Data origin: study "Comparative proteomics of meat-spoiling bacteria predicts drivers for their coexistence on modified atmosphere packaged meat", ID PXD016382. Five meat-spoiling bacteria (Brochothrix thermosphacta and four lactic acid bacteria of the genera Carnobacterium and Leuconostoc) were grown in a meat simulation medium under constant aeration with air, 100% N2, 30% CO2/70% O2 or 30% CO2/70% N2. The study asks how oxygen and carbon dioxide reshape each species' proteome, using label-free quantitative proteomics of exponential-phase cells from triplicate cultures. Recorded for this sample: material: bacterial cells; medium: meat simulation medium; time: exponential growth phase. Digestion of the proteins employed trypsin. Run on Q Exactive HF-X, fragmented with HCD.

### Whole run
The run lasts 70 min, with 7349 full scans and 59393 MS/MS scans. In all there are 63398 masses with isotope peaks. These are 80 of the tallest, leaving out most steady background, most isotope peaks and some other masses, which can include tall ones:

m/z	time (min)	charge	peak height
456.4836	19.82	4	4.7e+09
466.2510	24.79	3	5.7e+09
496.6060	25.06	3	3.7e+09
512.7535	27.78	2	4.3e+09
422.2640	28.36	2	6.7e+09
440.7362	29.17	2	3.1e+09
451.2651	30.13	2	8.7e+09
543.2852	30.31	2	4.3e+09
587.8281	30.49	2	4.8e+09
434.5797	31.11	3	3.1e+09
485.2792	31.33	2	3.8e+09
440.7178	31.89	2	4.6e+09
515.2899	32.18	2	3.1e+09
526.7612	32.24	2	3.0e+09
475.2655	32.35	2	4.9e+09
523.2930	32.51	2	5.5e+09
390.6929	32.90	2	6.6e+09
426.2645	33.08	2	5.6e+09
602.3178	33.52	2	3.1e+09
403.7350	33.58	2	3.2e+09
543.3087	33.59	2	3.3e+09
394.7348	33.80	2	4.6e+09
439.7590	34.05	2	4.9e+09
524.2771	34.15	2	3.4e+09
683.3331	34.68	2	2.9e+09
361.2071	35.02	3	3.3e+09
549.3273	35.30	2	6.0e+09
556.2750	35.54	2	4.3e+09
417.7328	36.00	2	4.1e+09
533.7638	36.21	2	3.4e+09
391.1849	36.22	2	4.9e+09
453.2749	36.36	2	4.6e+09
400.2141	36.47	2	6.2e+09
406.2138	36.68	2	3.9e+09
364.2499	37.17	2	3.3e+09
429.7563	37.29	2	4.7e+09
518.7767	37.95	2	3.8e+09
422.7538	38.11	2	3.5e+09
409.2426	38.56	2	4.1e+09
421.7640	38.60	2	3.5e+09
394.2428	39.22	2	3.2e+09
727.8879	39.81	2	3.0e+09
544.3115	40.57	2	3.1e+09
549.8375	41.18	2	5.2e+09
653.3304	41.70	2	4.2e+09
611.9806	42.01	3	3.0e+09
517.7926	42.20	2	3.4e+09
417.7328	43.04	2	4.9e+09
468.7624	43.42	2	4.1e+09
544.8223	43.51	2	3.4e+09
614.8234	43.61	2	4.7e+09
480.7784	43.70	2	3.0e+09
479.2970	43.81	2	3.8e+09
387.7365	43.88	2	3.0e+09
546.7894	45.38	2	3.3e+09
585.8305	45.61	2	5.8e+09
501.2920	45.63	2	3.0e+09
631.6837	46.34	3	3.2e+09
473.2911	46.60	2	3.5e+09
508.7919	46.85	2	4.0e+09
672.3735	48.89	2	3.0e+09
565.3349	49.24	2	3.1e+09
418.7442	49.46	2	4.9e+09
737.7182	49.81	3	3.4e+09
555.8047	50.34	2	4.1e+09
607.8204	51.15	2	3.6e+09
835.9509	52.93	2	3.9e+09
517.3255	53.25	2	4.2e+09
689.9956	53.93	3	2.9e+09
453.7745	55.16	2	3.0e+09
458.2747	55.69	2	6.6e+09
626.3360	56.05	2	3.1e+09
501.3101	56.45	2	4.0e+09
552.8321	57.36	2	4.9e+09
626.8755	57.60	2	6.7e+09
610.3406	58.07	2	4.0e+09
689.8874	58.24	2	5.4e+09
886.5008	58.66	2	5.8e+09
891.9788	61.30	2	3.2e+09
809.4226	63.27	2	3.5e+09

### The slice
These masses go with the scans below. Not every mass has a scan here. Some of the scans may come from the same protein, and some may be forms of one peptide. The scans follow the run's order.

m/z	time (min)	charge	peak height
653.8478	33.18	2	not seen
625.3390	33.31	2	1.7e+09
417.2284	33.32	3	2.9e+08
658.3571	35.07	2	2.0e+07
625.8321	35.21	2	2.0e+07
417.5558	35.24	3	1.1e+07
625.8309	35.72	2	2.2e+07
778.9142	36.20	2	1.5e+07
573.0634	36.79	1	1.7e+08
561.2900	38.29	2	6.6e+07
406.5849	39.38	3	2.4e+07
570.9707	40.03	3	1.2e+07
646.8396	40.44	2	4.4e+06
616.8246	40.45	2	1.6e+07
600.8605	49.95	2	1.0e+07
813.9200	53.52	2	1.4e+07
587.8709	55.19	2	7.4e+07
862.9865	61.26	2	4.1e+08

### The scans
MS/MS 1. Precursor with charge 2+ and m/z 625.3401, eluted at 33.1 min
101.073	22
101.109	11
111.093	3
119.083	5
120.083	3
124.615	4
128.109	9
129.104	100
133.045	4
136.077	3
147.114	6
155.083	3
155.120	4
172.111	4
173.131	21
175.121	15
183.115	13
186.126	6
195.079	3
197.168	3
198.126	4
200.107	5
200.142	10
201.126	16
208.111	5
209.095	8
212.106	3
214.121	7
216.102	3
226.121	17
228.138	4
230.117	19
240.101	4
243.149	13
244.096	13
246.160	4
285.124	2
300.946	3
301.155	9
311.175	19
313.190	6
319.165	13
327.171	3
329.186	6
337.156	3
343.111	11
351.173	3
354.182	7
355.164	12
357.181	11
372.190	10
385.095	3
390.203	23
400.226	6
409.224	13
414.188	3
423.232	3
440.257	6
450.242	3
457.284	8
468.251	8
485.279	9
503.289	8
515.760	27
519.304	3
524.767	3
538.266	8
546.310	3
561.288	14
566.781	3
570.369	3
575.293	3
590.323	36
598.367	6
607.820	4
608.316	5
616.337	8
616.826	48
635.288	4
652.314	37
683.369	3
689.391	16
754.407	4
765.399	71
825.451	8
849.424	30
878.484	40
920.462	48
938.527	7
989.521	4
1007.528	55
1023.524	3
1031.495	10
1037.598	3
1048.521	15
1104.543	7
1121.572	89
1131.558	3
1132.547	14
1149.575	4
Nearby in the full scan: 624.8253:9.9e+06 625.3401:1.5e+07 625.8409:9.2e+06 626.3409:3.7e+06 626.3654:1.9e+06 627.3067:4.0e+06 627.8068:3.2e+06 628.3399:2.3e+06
Peptide call: KNEIINEYAR 0.99
Source protein: Small ribosomal subunit protein uS15 (rpsO, A0A9Q3SWV4)
Annotated peaks:
101.109,a1
136.077,immonium Y
175.121,y1
200.142,internal IN-CO
216.102,internal NE-CO
226.121,b2-NH3
228.138,internal IN
243.149,b2
244.096,internal NE
246.160,y2
354.182,b3-H2O
355.164,b3-NH3
357.181,internal NEI
372.190,b3
409.224,y3
457.284,a4
468.251,b4-NH3
485.279,b4
538.266,y4
561.288,y9²⁺
570.369,a5
598.367,b5
616.337,precursor-H2O²⁺
616.826,precursor-NH3²⁺
635.288,y5-NH3
652.314,y5
765.399,y6
878.484,y7
989.521,y8-H2O
1007.528,y8
1104.543,y9-NH3
1121.572,y9
Probably mixed in: NVVIAAHGNSLR/2 at m/z 625.86, with b2 214.121, b3 313.190, y5 546.310, y6 683.369, y7 754.407, y9 938.527, y10 1037.598

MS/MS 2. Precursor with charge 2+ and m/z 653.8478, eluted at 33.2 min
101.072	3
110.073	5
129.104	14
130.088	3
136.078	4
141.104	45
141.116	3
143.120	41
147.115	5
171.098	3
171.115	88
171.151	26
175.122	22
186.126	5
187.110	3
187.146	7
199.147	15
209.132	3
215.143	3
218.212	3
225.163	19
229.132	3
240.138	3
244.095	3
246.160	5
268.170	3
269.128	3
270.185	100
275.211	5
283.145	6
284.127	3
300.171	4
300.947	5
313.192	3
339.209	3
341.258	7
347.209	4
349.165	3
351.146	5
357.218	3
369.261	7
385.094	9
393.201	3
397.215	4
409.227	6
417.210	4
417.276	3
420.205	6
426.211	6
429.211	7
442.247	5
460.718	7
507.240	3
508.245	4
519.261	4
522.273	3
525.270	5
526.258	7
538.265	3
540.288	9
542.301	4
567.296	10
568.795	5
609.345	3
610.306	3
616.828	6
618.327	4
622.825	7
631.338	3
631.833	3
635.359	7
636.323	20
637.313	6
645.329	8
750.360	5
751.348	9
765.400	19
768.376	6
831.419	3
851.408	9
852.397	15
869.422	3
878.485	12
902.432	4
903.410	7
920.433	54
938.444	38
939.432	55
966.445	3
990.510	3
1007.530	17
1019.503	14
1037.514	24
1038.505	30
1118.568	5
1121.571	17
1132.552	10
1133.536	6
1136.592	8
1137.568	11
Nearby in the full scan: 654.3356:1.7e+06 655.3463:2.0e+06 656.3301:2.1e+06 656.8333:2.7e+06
Peptide call: K(cam)NEIINEYAR 0.30; (cam)-KNEIINEYAR 0.10; another sequence or form 0.60
Too few site-determining ions to place the modification firmly.
Source protein: Small ribosomal subunit protein uS15 (rpsO, A0A9Q3SWV4), if the peptide is right
Annotated peaks, assuming the first:
136.078,immonium Y
175.122,y1
229.132,y2-NH3
246.160,y2
283.145,b2-NH3
300.171,b2
409.227,y3
429.211,b3
522.273,b8-H2O²⁺
525.270,b4-NH3
538.265,y4
542.301,b4
645.329,precursor-NH3²⁺
765.400,y6
878.485,y7
990.510,y8-NH3
1007.530,y8
1121.571,y9

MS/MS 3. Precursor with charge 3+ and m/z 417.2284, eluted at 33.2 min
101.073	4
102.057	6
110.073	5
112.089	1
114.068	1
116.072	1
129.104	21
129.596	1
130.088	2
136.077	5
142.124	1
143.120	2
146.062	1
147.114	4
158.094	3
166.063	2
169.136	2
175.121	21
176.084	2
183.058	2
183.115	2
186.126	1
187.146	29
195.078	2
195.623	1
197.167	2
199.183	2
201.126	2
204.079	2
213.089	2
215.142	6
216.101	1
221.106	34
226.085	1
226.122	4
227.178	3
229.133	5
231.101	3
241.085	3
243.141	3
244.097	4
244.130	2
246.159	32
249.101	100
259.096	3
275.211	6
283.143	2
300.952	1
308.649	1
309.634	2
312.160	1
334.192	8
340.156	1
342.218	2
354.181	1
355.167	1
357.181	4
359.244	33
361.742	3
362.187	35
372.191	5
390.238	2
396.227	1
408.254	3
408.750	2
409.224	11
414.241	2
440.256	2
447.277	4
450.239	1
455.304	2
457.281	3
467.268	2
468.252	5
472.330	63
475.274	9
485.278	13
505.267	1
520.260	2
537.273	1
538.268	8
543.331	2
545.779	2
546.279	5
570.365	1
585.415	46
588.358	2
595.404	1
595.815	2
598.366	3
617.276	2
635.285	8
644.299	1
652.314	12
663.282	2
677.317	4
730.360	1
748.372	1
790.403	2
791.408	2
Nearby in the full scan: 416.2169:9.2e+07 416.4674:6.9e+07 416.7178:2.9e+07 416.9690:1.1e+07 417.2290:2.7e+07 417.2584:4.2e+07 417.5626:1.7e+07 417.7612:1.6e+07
Same neutral mass as scan 1, in a different charge state and at about the same time. Recurring here: scan 1's b3, b4, b5, y1, y2, y3, y4 and y5.
Peptide call: KNEIINEYAR 0.99
Source protein: Small ribosomal subunit protein uS15 (rpsO, A0A9Q3SWV4)
Annotated peaks:
102.057,immonium E
112.089,immonium R-NH3
136.077,immonium Y
158.094,y1-NH3
175.121,y1
226.122,b2-NH3
229.133,y2-NH3
243.141,b4²⁺
246.159,y2
354.181,b3-H2O
355.167,b3-NH3
357.181,internal NEI
372.191,b3
409.224,y3
457.281,a4
467.268,b4-H2O
468.252,b4-NH3
485.278,b4
520.260,y4-H2O
538.268,y4
570.365,a5
598.366,b5
635.285,y5-NH3
652.314,y5
748.372,y6-NH3

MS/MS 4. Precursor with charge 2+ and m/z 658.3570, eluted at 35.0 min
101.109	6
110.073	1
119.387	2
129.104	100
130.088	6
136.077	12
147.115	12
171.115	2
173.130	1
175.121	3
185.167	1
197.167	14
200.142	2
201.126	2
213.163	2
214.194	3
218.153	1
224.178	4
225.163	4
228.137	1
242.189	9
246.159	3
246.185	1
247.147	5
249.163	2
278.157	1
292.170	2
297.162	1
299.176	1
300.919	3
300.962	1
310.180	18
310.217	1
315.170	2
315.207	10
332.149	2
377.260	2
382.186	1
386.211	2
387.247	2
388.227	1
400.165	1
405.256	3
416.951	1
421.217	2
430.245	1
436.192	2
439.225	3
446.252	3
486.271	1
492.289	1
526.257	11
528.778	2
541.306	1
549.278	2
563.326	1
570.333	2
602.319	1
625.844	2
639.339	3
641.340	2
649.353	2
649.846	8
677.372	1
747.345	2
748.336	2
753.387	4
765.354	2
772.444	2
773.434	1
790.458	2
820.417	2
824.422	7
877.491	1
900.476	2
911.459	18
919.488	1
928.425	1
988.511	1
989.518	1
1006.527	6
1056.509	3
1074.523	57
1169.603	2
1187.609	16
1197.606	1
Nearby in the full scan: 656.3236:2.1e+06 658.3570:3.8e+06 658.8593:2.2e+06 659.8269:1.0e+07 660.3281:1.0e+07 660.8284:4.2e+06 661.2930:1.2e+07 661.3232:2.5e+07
Peptide call: KIYSANISEYK 0.99
Source protein: DUF5590 domain-containing protein (C122C_0541, A0A9Q3SZV0)
Annotated peaks:
101.109,a1
129.104,y1-H2O
130.088,y1-NH3
136.077,immonium Y
147.115,y1
173.130,internal IS-CO
200.142,internal NI-CO
201.126,internal IS
214.194,a2
224.178,b2-H2O
225.163,b2-NH3
228.137,internal NI
242.189,b2
292.170,y2-H2O
297.162,internal NIS-H2O
299.176,internal ANI
310.180,y2
315.170,internal NIS
377.260,a3
386.211,internal SANI
387.247,b3-H2O
388.227,b3-NH3
405.256,b3
421.217,y3-H2O
430.245,b8-H2O²⁺
436.192,internal YSAN
439.225,y3
492.289,b4
526.257,y4
563.326,b5
639.339,y5
649.353,precursor-H2O²⁺
649.846,precursor-NH3²⁺
677.372,b6
753.387,y6
772.444,b7-H2O
773.434,b7-NH3
790.458,b7
824.422,y7
877.491,b8
911.459,y8
988.511,b9-H2O
989.518,b9-NH3
1006.527,b9
1056.509,y9-H2O
1074.523,y9
1169.603,b10
1187.609,y10

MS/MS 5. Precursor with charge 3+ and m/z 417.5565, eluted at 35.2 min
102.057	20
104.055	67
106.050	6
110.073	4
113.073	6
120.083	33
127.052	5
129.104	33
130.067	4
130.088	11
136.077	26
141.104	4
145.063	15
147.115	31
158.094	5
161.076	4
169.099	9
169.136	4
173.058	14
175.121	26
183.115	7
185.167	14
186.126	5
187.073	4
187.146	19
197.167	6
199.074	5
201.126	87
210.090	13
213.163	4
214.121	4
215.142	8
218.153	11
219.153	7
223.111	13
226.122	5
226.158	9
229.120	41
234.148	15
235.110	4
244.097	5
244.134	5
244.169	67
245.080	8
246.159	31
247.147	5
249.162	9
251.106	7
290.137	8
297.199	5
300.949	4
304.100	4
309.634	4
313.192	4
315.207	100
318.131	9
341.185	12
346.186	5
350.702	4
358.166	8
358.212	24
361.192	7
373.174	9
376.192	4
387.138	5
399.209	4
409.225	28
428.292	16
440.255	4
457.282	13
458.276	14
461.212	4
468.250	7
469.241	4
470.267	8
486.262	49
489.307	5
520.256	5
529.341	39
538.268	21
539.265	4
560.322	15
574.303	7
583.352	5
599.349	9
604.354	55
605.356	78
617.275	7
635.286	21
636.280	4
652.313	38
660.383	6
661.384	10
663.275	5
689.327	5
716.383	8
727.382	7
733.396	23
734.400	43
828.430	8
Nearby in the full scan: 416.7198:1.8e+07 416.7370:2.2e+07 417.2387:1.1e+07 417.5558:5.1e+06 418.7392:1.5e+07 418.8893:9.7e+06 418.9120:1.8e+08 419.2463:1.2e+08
Compared with scan 1, this peptide measures about 0.98 Da heavier. Recurring here: that scan's y1, y2, y3, y4 and y5. Shifted by that mass: scan 1's b2 to 244.134, b3 to 373.174, b4 to 486.262, b5 to 599.349.
Peptide call: KN(deam)EIINEYAR 0.99
Source protein: Small ribosomal subunit protein uS15 (rpsO, A0A9Q3SWV4)
Annotated peaks:
102.057,immonium E
136.077,immonium Y
158.094,y1-NH3
175.121,y1
226.122,b2-H2O
244.134,b2
246.159,y2
373.174,b3
409.225,y3
468.250,b4-H2O
486.262,b4
520.256,y4-H2O
538.268,y4
599.349,b5
635.286,y5-NH3
652.313,y5

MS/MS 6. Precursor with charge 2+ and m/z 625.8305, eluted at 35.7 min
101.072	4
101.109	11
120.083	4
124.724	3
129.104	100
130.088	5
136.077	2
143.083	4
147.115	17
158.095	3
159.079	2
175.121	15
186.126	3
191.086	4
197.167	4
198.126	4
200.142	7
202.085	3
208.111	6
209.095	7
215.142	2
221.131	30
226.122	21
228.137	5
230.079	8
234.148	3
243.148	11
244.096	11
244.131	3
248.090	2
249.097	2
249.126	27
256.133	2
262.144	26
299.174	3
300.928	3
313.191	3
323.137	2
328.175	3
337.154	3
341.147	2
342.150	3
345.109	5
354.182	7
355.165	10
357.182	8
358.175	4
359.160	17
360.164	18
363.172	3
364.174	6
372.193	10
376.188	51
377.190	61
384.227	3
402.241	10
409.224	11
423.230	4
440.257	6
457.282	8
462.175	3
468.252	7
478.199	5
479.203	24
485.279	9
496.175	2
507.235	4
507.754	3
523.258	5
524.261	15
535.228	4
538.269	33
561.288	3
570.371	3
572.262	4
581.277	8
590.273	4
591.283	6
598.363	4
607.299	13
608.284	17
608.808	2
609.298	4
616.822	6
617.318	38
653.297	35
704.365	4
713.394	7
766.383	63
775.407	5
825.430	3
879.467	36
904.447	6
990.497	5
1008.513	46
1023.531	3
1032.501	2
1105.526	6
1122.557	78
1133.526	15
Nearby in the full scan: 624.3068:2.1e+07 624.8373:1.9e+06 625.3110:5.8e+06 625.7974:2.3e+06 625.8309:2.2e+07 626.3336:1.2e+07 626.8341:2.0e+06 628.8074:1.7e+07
The same neutral mass as scan 5, at another charge. A modification may sit on another residue here, which would move the fragments between the two sites. Recurring here: that scan's y1, y3 and y4.
Peptide call: KNEIIN(deam)EYAR 0.99
Source protein: Small ribosomal subunit protein uS15 (rpsO, A0A9Q3SWV4)
Annotated peaks:
101.109,a1
136.077,immonium Y
158.095,y1-NH3
175.121,y1
226.122,b2-NH3
243.148,b2
244.096,internal NE
354.182,b3-H2O
355.165,b3-NH3
357.182,internal NEI
372.193,b3
409.224,y3
457.282,a4
468.252,b4-NH3
485.279,b4
538.269,y4
570.371,a5
598.363,b5
616.822,precursor-H2O²⁺
617.318,precursor-NH3²⁺
653.297,y5
713.394,b6
766.383,y6
879.467,y7
990.497,y8-H2O
1008.513,y8
1105.526,y9-NH3
1122.557,y9

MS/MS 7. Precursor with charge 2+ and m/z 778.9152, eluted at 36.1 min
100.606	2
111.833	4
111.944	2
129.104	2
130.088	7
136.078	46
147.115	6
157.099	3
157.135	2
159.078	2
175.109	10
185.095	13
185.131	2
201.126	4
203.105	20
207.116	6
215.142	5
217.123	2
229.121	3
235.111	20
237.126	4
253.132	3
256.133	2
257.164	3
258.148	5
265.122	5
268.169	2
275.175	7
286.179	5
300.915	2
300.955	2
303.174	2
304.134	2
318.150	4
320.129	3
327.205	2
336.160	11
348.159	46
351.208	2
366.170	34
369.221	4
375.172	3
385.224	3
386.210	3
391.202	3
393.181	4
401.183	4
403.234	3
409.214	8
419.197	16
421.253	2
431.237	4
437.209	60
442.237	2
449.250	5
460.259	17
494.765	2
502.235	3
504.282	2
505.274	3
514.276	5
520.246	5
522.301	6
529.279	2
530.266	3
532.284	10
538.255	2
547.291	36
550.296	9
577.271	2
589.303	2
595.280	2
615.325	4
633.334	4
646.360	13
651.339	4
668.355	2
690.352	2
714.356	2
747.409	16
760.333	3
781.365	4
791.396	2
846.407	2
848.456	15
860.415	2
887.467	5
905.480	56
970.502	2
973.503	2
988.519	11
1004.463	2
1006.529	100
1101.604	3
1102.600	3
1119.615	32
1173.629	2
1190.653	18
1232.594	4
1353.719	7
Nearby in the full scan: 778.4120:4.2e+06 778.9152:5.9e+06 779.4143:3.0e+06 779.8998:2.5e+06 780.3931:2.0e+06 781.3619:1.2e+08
Peptide call: TTYAITGTTVSGQQK picked at isotope +1 0.99
Source protein: DUF5590 domain-containing protein (C122C_0541, A0A9Q3SZV0)
Annotated peaks:
129.104,y1-H2O
130.088,y1-NH3
136.078,immonium Y
147.115,y1
157.135,internal AI-CO
159.078,internal TG
175.109,a2
185.095,b2-H2O
185.131,internal AI
201.126,internal TV
203.105,b2
207.116,internal YA-CO
215.142,internal IT
235.111,internal YA
237.126,internal TY-CO
257.164,y2-H2O
258.148,y2-NH3
265.122,internal TY
268.169,internal AIT-H2O
275.175,y2
286.179,internal AIT
318.150,internal TYA-H2O
336.160,internal TYA
348.159,b3-H2O
366.170,b3
385.224,y3-H2O
386.210,y3-NH3
401.183,internal SGQQ
403.234,y3
409.214,a4
419.197,b4-H2O
437.209,b4
460.259,y4
494.765,y10-H2O²⁺
522.301,a5
529.279,y5-H2O
530.266,y5-NH3
532.284,b5-H2O
547.291,y5
550.296,b5
633.334,b6-H2O
646.360,y6
651.339,b6
668.355,y13-H2O²⁺
690.352,b7-H2O
747.409,y7
791.396,b8-H2O
848.456,y8
887.467,y9-H2O
905.480,y9
988.519,y10-H2O
1006.529,y10
1101.604,y11-H2O
1102.600,y11-H2O isotope
1119.615,y11
1173.629,y12-NH3
1190.653,y12
1353.719,y13

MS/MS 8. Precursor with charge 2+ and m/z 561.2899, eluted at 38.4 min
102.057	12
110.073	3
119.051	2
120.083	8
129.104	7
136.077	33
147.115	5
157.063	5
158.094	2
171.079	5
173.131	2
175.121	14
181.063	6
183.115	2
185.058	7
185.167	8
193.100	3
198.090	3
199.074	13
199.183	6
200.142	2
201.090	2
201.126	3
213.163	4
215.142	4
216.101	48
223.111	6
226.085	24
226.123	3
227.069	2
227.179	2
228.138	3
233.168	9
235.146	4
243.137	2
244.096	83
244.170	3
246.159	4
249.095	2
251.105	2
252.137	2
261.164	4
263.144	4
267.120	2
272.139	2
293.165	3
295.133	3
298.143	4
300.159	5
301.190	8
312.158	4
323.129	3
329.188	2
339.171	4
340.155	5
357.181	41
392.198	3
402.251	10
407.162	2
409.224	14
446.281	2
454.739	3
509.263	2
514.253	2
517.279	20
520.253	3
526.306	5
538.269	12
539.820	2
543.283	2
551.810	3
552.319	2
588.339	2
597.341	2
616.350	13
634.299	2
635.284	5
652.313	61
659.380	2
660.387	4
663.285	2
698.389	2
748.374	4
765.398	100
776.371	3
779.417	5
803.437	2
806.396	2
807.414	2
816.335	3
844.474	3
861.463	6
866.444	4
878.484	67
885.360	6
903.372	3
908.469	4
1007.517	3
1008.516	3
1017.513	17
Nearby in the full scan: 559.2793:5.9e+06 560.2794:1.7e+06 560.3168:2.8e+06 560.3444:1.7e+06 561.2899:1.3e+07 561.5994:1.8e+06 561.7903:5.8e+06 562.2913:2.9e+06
Compared with scan 3, this peptide measures about 128.10 Da lighter. The peaks in common include scan 3's y1, y2, y3, y4 and y5. Moved by the same mass: that scan's b3 to 244.096 (b2 here), b4 to 357.181 (b3 here).
Peptide call: NEIINEYAR 0.99
Source protein: Small ribosomal subunit protein uS15 (rpsO, A0A9Q3SWV4)
Annotated peaks:
102.057,immonium E
136.077,immonium Y
158.094,y1-NH3
175.121,y1
199.183,internal II-CO
200.142,internal IN-CO
215.142,internal EI-CO
216.101,a2
226.085,b2-H2O
227.069,b2-NH3
227.179,internal II
228.138,internal IN
243.137,internal EI
244.096,b2
246.159,y2
329.188,a3
339.171,b3-H2O
340.155,b3-NH3
357.181,b3
392.198,y3-NH3
407.162,internal NEY
409.224,y3
520.253,y4-H2O
538.269,y4
634.299,y5-H2O
635.284,y5-NH3
652.313,y5
748.374,y6-NH3
765.398,y6
861.463,y7-NH3
878.484,y7

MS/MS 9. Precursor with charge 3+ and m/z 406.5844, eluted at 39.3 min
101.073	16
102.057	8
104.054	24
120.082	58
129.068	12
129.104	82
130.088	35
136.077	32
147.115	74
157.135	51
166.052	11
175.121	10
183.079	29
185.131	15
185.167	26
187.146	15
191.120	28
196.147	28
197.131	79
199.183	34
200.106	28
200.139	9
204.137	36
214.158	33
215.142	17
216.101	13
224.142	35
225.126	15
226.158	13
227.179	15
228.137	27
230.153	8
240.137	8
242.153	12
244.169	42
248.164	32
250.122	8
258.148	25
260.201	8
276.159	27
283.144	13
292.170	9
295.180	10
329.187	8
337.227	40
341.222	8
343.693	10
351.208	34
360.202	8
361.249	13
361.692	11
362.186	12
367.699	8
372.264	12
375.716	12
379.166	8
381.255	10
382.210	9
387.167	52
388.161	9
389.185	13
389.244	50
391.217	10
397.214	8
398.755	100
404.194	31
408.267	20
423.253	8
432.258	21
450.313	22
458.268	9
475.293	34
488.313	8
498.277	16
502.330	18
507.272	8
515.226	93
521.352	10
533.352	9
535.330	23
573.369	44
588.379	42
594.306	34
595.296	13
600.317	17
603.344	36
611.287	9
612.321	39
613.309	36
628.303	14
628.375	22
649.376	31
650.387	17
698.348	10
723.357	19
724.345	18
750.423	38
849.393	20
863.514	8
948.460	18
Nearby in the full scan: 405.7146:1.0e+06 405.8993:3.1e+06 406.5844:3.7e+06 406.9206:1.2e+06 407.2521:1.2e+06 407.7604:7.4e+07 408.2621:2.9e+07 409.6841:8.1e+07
Peptide call: QLILTNYKPK 0.99
Source protein: DUF5590 domain-containing protein (C122C_0541, A0A9Q3SZV0)
Annotated peaks:
101.073,a1
129.104,y1-H2O
130.088,y1-NH3
136.077,immonium Y
147.115,y1
214.158,a2
224.142,b2-H2O
225.126,b2-NH3
226.158,y2-H2O
242.153,b2
244.169,y2
329.187,internal LTN
337.227,b3-H2O
372.264,y3
375.716,y6²⁺
379.166,internal TNY
423.253,y7-H2O²⁺
432.258,y7²⁺
450.313,b4-H2O
535.330,y4
649.376,y5
750.423,y6
863.514,y7
Probably mixed in: RDDQIINLTK/3 at m/z 405.90, with y2 248.164, y3 361.249, b3 387.167, y4 475.293, b4 515.226, y5 588.379

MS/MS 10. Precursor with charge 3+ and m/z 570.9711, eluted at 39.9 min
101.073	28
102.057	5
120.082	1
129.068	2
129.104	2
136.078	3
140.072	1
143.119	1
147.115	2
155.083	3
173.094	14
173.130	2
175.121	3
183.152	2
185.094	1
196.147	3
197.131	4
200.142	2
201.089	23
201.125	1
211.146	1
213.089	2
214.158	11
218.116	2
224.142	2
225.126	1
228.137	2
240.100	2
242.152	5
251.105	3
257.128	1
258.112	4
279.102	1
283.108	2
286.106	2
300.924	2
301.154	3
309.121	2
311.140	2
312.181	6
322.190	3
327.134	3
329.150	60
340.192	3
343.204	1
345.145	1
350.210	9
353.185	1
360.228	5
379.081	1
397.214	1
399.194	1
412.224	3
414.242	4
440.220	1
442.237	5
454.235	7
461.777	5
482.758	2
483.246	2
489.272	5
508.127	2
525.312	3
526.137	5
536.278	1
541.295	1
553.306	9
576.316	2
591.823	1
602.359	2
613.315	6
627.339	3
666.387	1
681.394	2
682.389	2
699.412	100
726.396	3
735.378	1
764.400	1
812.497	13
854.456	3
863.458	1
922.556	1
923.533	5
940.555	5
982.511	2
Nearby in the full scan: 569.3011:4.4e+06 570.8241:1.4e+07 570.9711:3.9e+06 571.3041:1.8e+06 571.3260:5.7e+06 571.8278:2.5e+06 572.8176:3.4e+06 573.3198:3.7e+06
Peptide call: ETNIATVQQISVDHR 0.90
Source protein: DUF5590 domain-containing protein (C122C_0541, A0A9Q3SZV0)
Annotated peaks:
101.073,immonium Q
102.057,a1
175.121,y1
213.089,b2-H2O
312.181,y2
327.134,b3-H2O
345.145,b3
440.220,b4-H2O
482.758,y8-H2O²⁺
483.246,y8-NH3²⁺
541.295,y9²⁺
591.823,y10²⁺
613.315,y5
627.339,y11²⁺
726.396,y6
854.456,y7
982.511,y8

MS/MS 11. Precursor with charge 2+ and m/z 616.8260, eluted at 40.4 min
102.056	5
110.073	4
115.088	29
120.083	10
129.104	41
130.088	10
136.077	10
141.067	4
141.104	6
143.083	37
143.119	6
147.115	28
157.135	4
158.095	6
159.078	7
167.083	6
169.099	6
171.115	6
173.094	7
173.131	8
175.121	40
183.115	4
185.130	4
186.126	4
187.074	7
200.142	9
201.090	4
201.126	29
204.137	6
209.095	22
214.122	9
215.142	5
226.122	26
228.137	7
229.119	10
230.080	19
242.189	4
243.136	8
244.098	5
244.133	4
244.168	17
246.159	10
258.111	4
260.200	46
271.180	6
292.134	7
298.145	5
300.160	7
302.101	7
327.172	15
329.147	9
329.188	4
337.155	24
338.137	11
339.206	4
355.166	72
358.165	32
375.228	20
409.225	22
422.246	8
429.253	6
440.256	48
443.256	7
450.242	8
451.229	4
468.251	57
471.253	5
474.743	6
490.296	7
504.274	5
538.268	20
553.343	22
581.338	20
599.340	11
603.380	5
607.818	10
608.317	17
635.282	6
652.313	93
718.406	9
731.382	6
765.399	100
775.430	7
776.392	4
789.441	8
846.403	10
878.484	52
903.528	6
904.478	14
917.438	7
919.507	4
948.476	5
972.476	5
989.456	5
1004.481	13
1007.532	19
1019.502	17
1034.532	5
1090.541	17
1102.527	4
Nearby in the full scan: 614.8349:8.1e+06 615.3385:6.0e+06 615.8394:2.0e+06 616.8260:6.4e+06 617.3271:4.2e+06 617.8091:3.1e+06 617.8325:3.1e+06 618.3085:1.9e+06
Against scan 3, the neutral mass is about 17.03 Da lighter. The peaks in common include that scan's y1, y2, y3, y4 and y5. Moved by the same mass: that scan's b3 to 355.166, b4 to 468.251, b5 to 581.338.
Peptide call: KN(-nh3)EIINEYAR 0.75; another sequence or form 0.25
Source protein: Small ribosomal subunit protein uS15 (rpsO, A0A9Q3SWV4), if the peptide is right
Annotated peaks:
102.056,immonium E
136.077,immonium Y
158.095,y1-NH3
175.121,y1
200.142,internal IN-CO
209.095,b2-NH3
215.142,internal EI-CO
226.122,b2
228.137,internal IN
243.136,internal EI
244.098,internal NE
246.159,y2
327.172,a3
337.155,b3-H2O
338.137,b3-NH3
355.166,b3
409.225,y3
440.256,a4
450.242,b4-H2O
451.229,b4-NH3
468.251,b4
538.268,y4
553.343,a5
581.338,b5
607.818,precursor-H2O²⁺
608.317,precursor-NH3²⁺
635.282,y5-NH3
652.313,y5
765.399,y6
878.484,y7
1007.532,y8

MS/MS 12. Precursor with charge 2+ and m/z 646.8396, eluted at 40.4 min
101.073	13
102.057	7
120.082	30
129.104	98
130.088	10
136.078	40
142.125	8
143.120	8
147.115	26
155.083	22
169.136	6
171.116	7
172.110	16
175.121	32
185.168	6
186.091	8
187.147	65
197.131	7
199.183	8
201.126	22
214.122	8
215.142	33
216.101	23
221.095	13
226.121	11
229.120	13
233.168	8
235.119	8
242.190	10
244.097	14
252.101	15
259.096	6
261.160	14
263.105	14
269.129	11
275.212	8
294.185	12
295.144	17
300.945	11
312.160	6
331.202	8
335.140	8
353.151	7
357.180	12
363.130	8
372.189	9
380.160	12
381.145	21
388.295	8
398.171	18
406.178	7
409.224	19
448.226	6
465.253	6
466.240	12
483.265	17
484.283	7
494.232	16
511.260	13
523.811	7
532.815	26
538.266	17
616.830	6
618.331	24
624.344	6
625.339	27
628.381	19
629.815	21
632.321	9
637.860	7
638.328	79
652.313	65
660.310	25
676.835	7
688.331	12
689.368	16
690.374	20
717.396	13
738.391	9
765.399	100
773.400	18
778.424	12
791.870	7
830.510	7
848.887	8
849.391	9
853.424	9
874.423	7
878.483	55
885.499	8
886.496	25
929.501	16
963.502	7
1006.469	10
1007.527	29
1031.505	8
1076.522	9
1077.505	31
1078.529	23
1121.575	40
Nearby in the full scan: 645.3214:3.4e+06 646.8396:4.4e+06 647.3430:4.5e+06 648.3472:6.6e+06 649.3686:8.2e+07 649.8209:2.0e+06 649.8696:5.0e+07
Relative to scan 1, this peptide measures about 43.00 Da heavier. Recurring here: that scan's y1, y3, y4, y5, y6, y7, y8 and y9.
Peptide call: (carb)-KNEIINEYAR 0.90
Source protein: Small ribosomal subunit protein uS15 (rpsO, A0A9Q3SWV4)
Annotated peaks:
102.057,immonium E
136.078,immonium Y
172.110,b1
175.121,y1
269.129,b2-NH3
357.180,internal NEI
398.171,b3-NH3
409.224,y3
511.260,b4-NH3
538.266,y4
624.344,b5-NH3
638.328,precursor-NH3²⁺
652.313,y5
738.391,b6-NH3
765.399,y6
878.483,y7
1007.527,y8
1121.575,y9

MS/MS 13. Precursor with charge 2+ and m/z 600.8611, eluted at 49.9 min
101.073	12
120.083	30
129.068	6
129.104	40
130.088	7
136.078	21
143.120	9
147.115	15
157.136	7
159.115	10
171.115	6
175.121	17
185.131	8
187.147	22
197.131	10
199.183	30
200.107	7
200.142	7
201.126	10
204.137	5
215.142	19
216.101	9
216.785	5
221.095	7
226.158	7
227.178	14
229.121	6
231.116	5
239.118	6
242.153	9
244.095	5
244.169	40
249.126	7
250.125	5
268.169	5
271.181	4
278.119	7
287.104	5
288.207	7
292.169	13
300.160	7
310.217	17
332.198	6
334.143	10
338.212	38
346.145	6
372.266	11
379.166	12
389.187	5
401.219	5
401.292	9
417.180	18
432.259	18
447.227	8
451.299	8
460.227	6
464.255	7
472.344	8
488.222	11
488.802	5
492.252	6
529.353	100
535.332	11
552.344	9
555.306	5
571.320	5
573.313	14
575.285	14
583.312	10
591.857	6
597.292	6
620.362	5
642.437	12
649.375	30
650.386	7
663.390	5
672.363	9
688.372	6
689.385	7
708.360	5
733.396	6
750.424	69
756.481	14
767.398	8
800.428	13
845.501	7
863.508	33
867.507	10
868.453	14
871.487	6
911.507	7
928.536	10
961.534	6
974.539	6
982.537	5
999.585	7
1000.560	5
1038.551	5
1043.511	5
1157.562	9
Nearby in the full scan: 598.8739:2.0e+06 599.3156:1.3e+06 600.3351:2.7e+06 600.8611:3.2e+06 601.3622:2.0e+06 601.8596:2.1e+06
Relative to scan 9, this peptide measures about 17.02 Da lighter. Recurring here: that scan's y1, y2, y3, y4, y5, y6, y7 and y7²⁺.
Peptide call: (pyro)-QLILTNYKPK 0.99
Source protein: DUF5590 domain-containing protein (C122C_0541, A0A9Q3SZV0)
Annotated peaks:
101.073,immonium Q
129.104,y1-H2O
130.088,y1-NH3
136.078,immonium Y
147.115,y1
197.131,a2
226.158,y2-H2O
244.169,y2
310.217,a3
338.212,b3
372.266,y3
379.166,internal TNY
432.259,y7²⁺
451.299,b4
488.802,y8²⁺
492.252,internal LTNY
535.332,y4
552.344,b5
591.857,precursor-H2O²⁺
649.375,y5
733.396,y6-NH3
750.424,y6
845.501,y7-H2O
863.508,y7
Probably mixed in: KTLEEAQAGDNIGALLR/3 at m/z 600.33, with y1 175.121, y2 288.207, y3 401.292, y5 529.353, y6 642.437, b6 672.363, y7 756.481, b7 800.428, y9 928.536, b10 1043.511, b11 1157.562

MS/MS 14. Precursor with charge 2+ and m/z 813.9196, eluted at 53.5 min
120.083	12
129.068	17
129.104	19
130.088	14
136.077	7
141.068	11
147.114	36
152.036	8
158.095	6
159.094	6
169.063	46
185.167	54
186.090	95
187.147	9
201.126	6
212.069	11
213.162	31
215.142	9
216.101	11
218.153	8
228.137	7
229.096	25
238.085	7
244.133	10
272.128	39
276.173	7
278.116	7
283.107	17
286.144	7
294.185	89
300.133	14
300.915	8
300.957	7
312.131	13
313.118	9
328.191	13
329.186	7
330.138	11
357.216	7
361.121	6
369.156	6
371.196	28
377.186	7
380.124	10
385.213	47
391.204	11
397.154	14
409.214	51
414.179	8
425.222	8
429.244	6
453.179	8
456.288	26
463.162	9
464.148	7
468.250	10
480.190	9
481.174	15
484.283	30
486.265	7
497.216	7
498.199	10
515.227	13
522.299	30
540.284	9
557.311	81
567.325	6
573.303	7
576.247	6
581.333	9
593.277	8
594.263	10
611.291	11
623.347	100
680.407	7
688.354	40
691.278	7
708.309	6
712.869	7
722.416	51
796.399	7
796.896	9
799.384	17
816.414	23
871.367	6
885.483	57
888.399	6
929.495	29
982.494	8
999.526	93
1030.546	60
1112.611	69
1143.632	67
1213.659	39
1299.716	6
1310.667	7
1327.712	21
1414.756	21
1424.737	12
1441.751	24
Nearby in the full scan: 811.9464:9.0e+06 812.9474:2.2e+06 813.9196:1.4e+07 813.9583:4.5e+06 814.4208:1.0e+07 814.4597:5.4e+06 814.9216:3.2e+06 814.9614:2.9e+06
Peptide call: GQNNTLNYVTLDFK 0.99
Source protein: DUF5590 domain-containing protein (C122C_0541, A0A9Q3SZV0)
Annotated peaks:
120.083,immonium F
129.104,y1-H2O
130.088,y1-NH3
136.077,immonium Y
147.114,y1
158.095,a2
169.063,b2-NH3
186.090,b2
187.147,internal TL-CO
201.126,internal VT
215.142,internal TL
216.101,internal NT
228.137,internal LN
229.096,internal NN
276.173,y2-H2O
278.116,internal NY
283.107,b3-NH3
294.185,y2
300.133,b3
329.186,internal NTL
377.186,internal NYV
391.204,y3-H2O
397.154,b4-NH3
409.214,y3
414.179,b4
497.216,b5-H2O
498.199,b5-NH3
515.227,b5
522.299,y4
611.291,b6-NH3
623.347,y5
712.869,y12-NH3²⁺
722.416,y6
885.483,y7
888.399,b8-NH3
982.494,y8-NH3
999.526,y8
1112.611,y9
1213.659,y10
1327.712,y11
1441.751,y12

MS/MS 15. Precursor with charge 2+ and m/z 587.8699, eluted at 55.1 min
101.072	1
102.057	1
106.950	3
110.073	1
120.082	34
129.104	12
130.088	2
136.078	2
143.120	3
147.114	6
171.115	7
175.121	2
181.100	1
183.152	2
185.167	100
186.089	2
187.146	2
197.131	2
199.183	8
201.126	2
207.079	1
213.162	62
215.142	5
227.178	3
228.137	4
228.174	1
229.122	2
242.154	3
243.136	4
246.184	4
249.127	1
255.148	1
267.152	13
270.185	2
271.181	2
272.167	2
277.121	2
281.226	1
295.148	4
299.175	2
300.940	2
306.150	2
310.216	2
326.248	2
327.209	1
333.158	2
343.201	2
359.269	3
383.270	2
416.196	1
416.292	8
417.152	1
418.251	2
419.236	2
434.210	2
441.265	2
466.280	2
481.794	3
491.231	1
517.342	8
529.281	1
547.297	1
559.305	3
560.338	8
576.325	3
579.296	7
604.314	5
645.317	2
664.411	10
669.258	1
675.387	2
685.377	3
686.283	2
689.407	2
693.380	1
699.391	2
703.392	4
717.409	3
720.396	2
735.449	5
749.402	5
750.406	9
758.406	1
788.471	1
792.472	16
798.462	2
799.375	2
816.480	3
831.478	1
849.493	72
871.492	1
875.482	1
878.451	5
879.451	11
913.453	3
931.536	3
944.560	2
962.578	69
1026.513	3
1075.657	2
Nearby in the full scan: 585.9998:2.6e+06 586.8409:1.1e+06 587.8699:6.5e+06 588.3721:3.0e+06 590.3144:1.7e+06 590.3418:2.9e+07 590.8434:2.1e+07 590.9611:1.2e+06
Peptide call: VIIGGAFTGLVK 0.99
Source protein: Large-conductance mechanosensitive channel (mscL, A0A9Q3SWU8)
Annotated peaks:
120.082,immonium F
129.104,y1-H2O
130.088,y1-NH3
143.120,internal IG-CO
147.114,y1
171.115,internal IG
185.167,a2
186.089,internal GGA
199.183,internal II-CO
213.162,b2
227.178,internal II
228.137,internal IGG
228.174,y2-H2O
246.184,y2
249.127,internal FT
270.185,internal GLV
299.175,internal IGGA
306.150,internal FTG
326.248,b3
333.158,internal GGAF
359.269,y3
383.270,b4
416.292,y4
419.236,internal FTGL
481.794,y10²⁺
517.342,y5
664.411,y6
735.449,y7
792.472,y8
798.462,b9-H2O
831.478,y9-H2O
849.493,y9
944.560,y10-H2O
962.578,y10
1075.657,y11

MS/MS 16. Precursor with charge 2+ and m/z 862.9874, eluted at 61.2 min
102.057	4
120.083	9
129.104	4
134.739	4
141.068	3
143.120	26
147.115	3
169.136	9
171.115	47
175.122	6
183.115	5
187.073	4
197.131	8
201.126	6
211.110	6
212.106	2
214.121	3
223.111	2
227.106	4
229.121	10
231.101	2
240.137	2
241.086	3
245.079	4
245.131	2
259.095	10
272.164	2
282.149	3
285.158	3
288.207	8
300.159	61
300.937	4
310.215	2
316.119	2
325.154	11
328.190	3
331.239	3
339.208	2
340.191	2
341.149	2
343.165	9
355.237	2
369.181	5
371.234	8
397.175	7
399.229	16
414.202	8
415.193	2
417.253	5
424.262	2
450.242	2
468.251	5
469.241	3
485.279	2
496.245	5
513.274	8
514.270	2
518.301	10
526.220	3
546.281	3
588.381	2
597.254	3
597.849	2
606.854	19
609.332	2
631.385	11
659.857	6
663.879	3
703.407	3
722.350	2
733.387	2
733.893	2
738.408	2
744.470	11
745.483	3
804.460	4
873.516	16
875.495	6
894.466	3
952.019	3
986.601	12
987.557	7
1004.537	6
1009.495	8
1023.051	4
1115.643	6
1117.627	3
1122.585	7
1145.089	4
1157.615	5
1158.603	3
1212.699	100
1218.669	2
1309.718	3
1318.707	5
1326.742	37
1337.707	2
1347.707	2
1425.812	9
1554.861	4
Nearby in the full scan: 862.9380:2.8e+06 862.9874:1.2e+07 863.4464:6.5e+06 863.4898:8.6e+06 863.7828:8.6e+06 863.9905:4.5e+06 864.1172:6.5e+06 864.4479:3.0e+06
Peptide call: AVEVNPELEILTEIR 0.99
Source protein: Large-conductance mechanosensitive channel (mscL, A0A9Q3SWU8)
Annotated peaks:
102.057,immonium E
143.120,a2
171.115,b2
175.122,y1
201.126,internal VE-CO
211.110,internal VE-H2O
212.106,internal NP
214.121,internal VN
227.106,internal PE
229.121,internal VE
231.101,internal TE
272.164,a3
282.149,b3-H2O
288.207,y2
300.159,b3
325.154,internal EVN-H2O
328.190,internal VEV
340.191,internal PEL
341.149,internal NPE
343.165,internal EVN
371.234,a4
399.229,b4
417.253,y3
485.279,a5
496.245,b5-NH3
513.274,b5
518.301,y4
597.849,y10-H2O²⁺
606.854,y10²⁺
631.385,y5
663.879,y11²⁺
722.350,b7-NH3
744.470,y6
873.516,y7
986.601,y8
1115.643,y9
1212.699,y10
1309.718,y11-NH3
1326.742,y11
1425.812,y12
1554.861,y13

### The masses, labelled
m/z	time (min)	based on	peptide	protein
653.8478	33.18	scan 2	K(cam)NEIINEYAR (only a guess)	rpsO, if the peptide is right
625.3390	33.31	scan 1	KNEIINEYAR	rpsO
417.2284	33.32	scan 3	KNEIINEYAR	rpsO
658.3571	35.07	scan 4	KIYSANISEYK	DUF5590 domain-containing protein (A0A9Q3SZV0)
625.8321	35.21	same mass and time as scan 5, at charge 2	KN(deam)EIINEYAR	rpsO
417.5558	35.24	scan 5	KN(deam)EIINEYAR	rpsO
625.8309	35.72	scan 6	KNEIIN(deam)EYAR	rpsO
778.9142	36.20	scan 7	TTYAITGTTVSGQQK picked at isotope +1	DUF5590 domain-containing protein (A0A9Q3SZV0)
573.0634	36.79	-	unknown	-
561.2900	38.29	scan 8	NEIINEYAR	rpsO
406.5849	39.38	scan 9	QLILTNYKPK	DUF5590 domain-containing protein (A0A9Q3SZV0)
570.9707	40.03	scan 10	ETNIATVQQISVDHR	DUF5590 domain-containing protein (A0A9Q3SZV0)
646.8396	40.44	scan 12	(carb)-KNEIINEYAR	rpsO
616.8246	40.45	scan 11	KN(-nh3)EIINEYAR (uncertain)	rpsO, if the peptide is right
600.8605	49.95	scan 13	(pyro)-QLILTNYKPK	DUF5590 domain-containing protein (A0A9Q3SZV0)
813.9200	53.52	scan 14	GQNNTLNYVTLDFK	DUF5590 domain-containing protein (A0A9Q3SZV0)
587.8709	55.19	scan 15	VIIGGAFTGLVK	mscL
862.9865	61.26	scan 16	AVEVNPELEILTEIR	mscL

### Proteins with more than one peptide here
- Scans 1, 3, 5, 6, 8 and 12: 2 peptides of Small ribosomal subunit protein uS15 (rpsO, A0A9Q3SWV4). These scans cover residues 8-17 of its 89 residues. Scans 2 and 11 may belong here too.
- Scans 4, 7, 9, 10, 13 and 14: 5 peptides of DUF5590 domain-containing protein (C122C_0541, A0A9Q3SZV0). These scans cover residues 64-78, 81-95, 122-142 and 153-166 of its 177 residues.
- Scans 15 and 16: 2 peptides of Large-conductance mechanosensitive channel (mscL, A0A9Q3SWU8). These scans cover residues 21-32 and 103-117 of its 126 residues.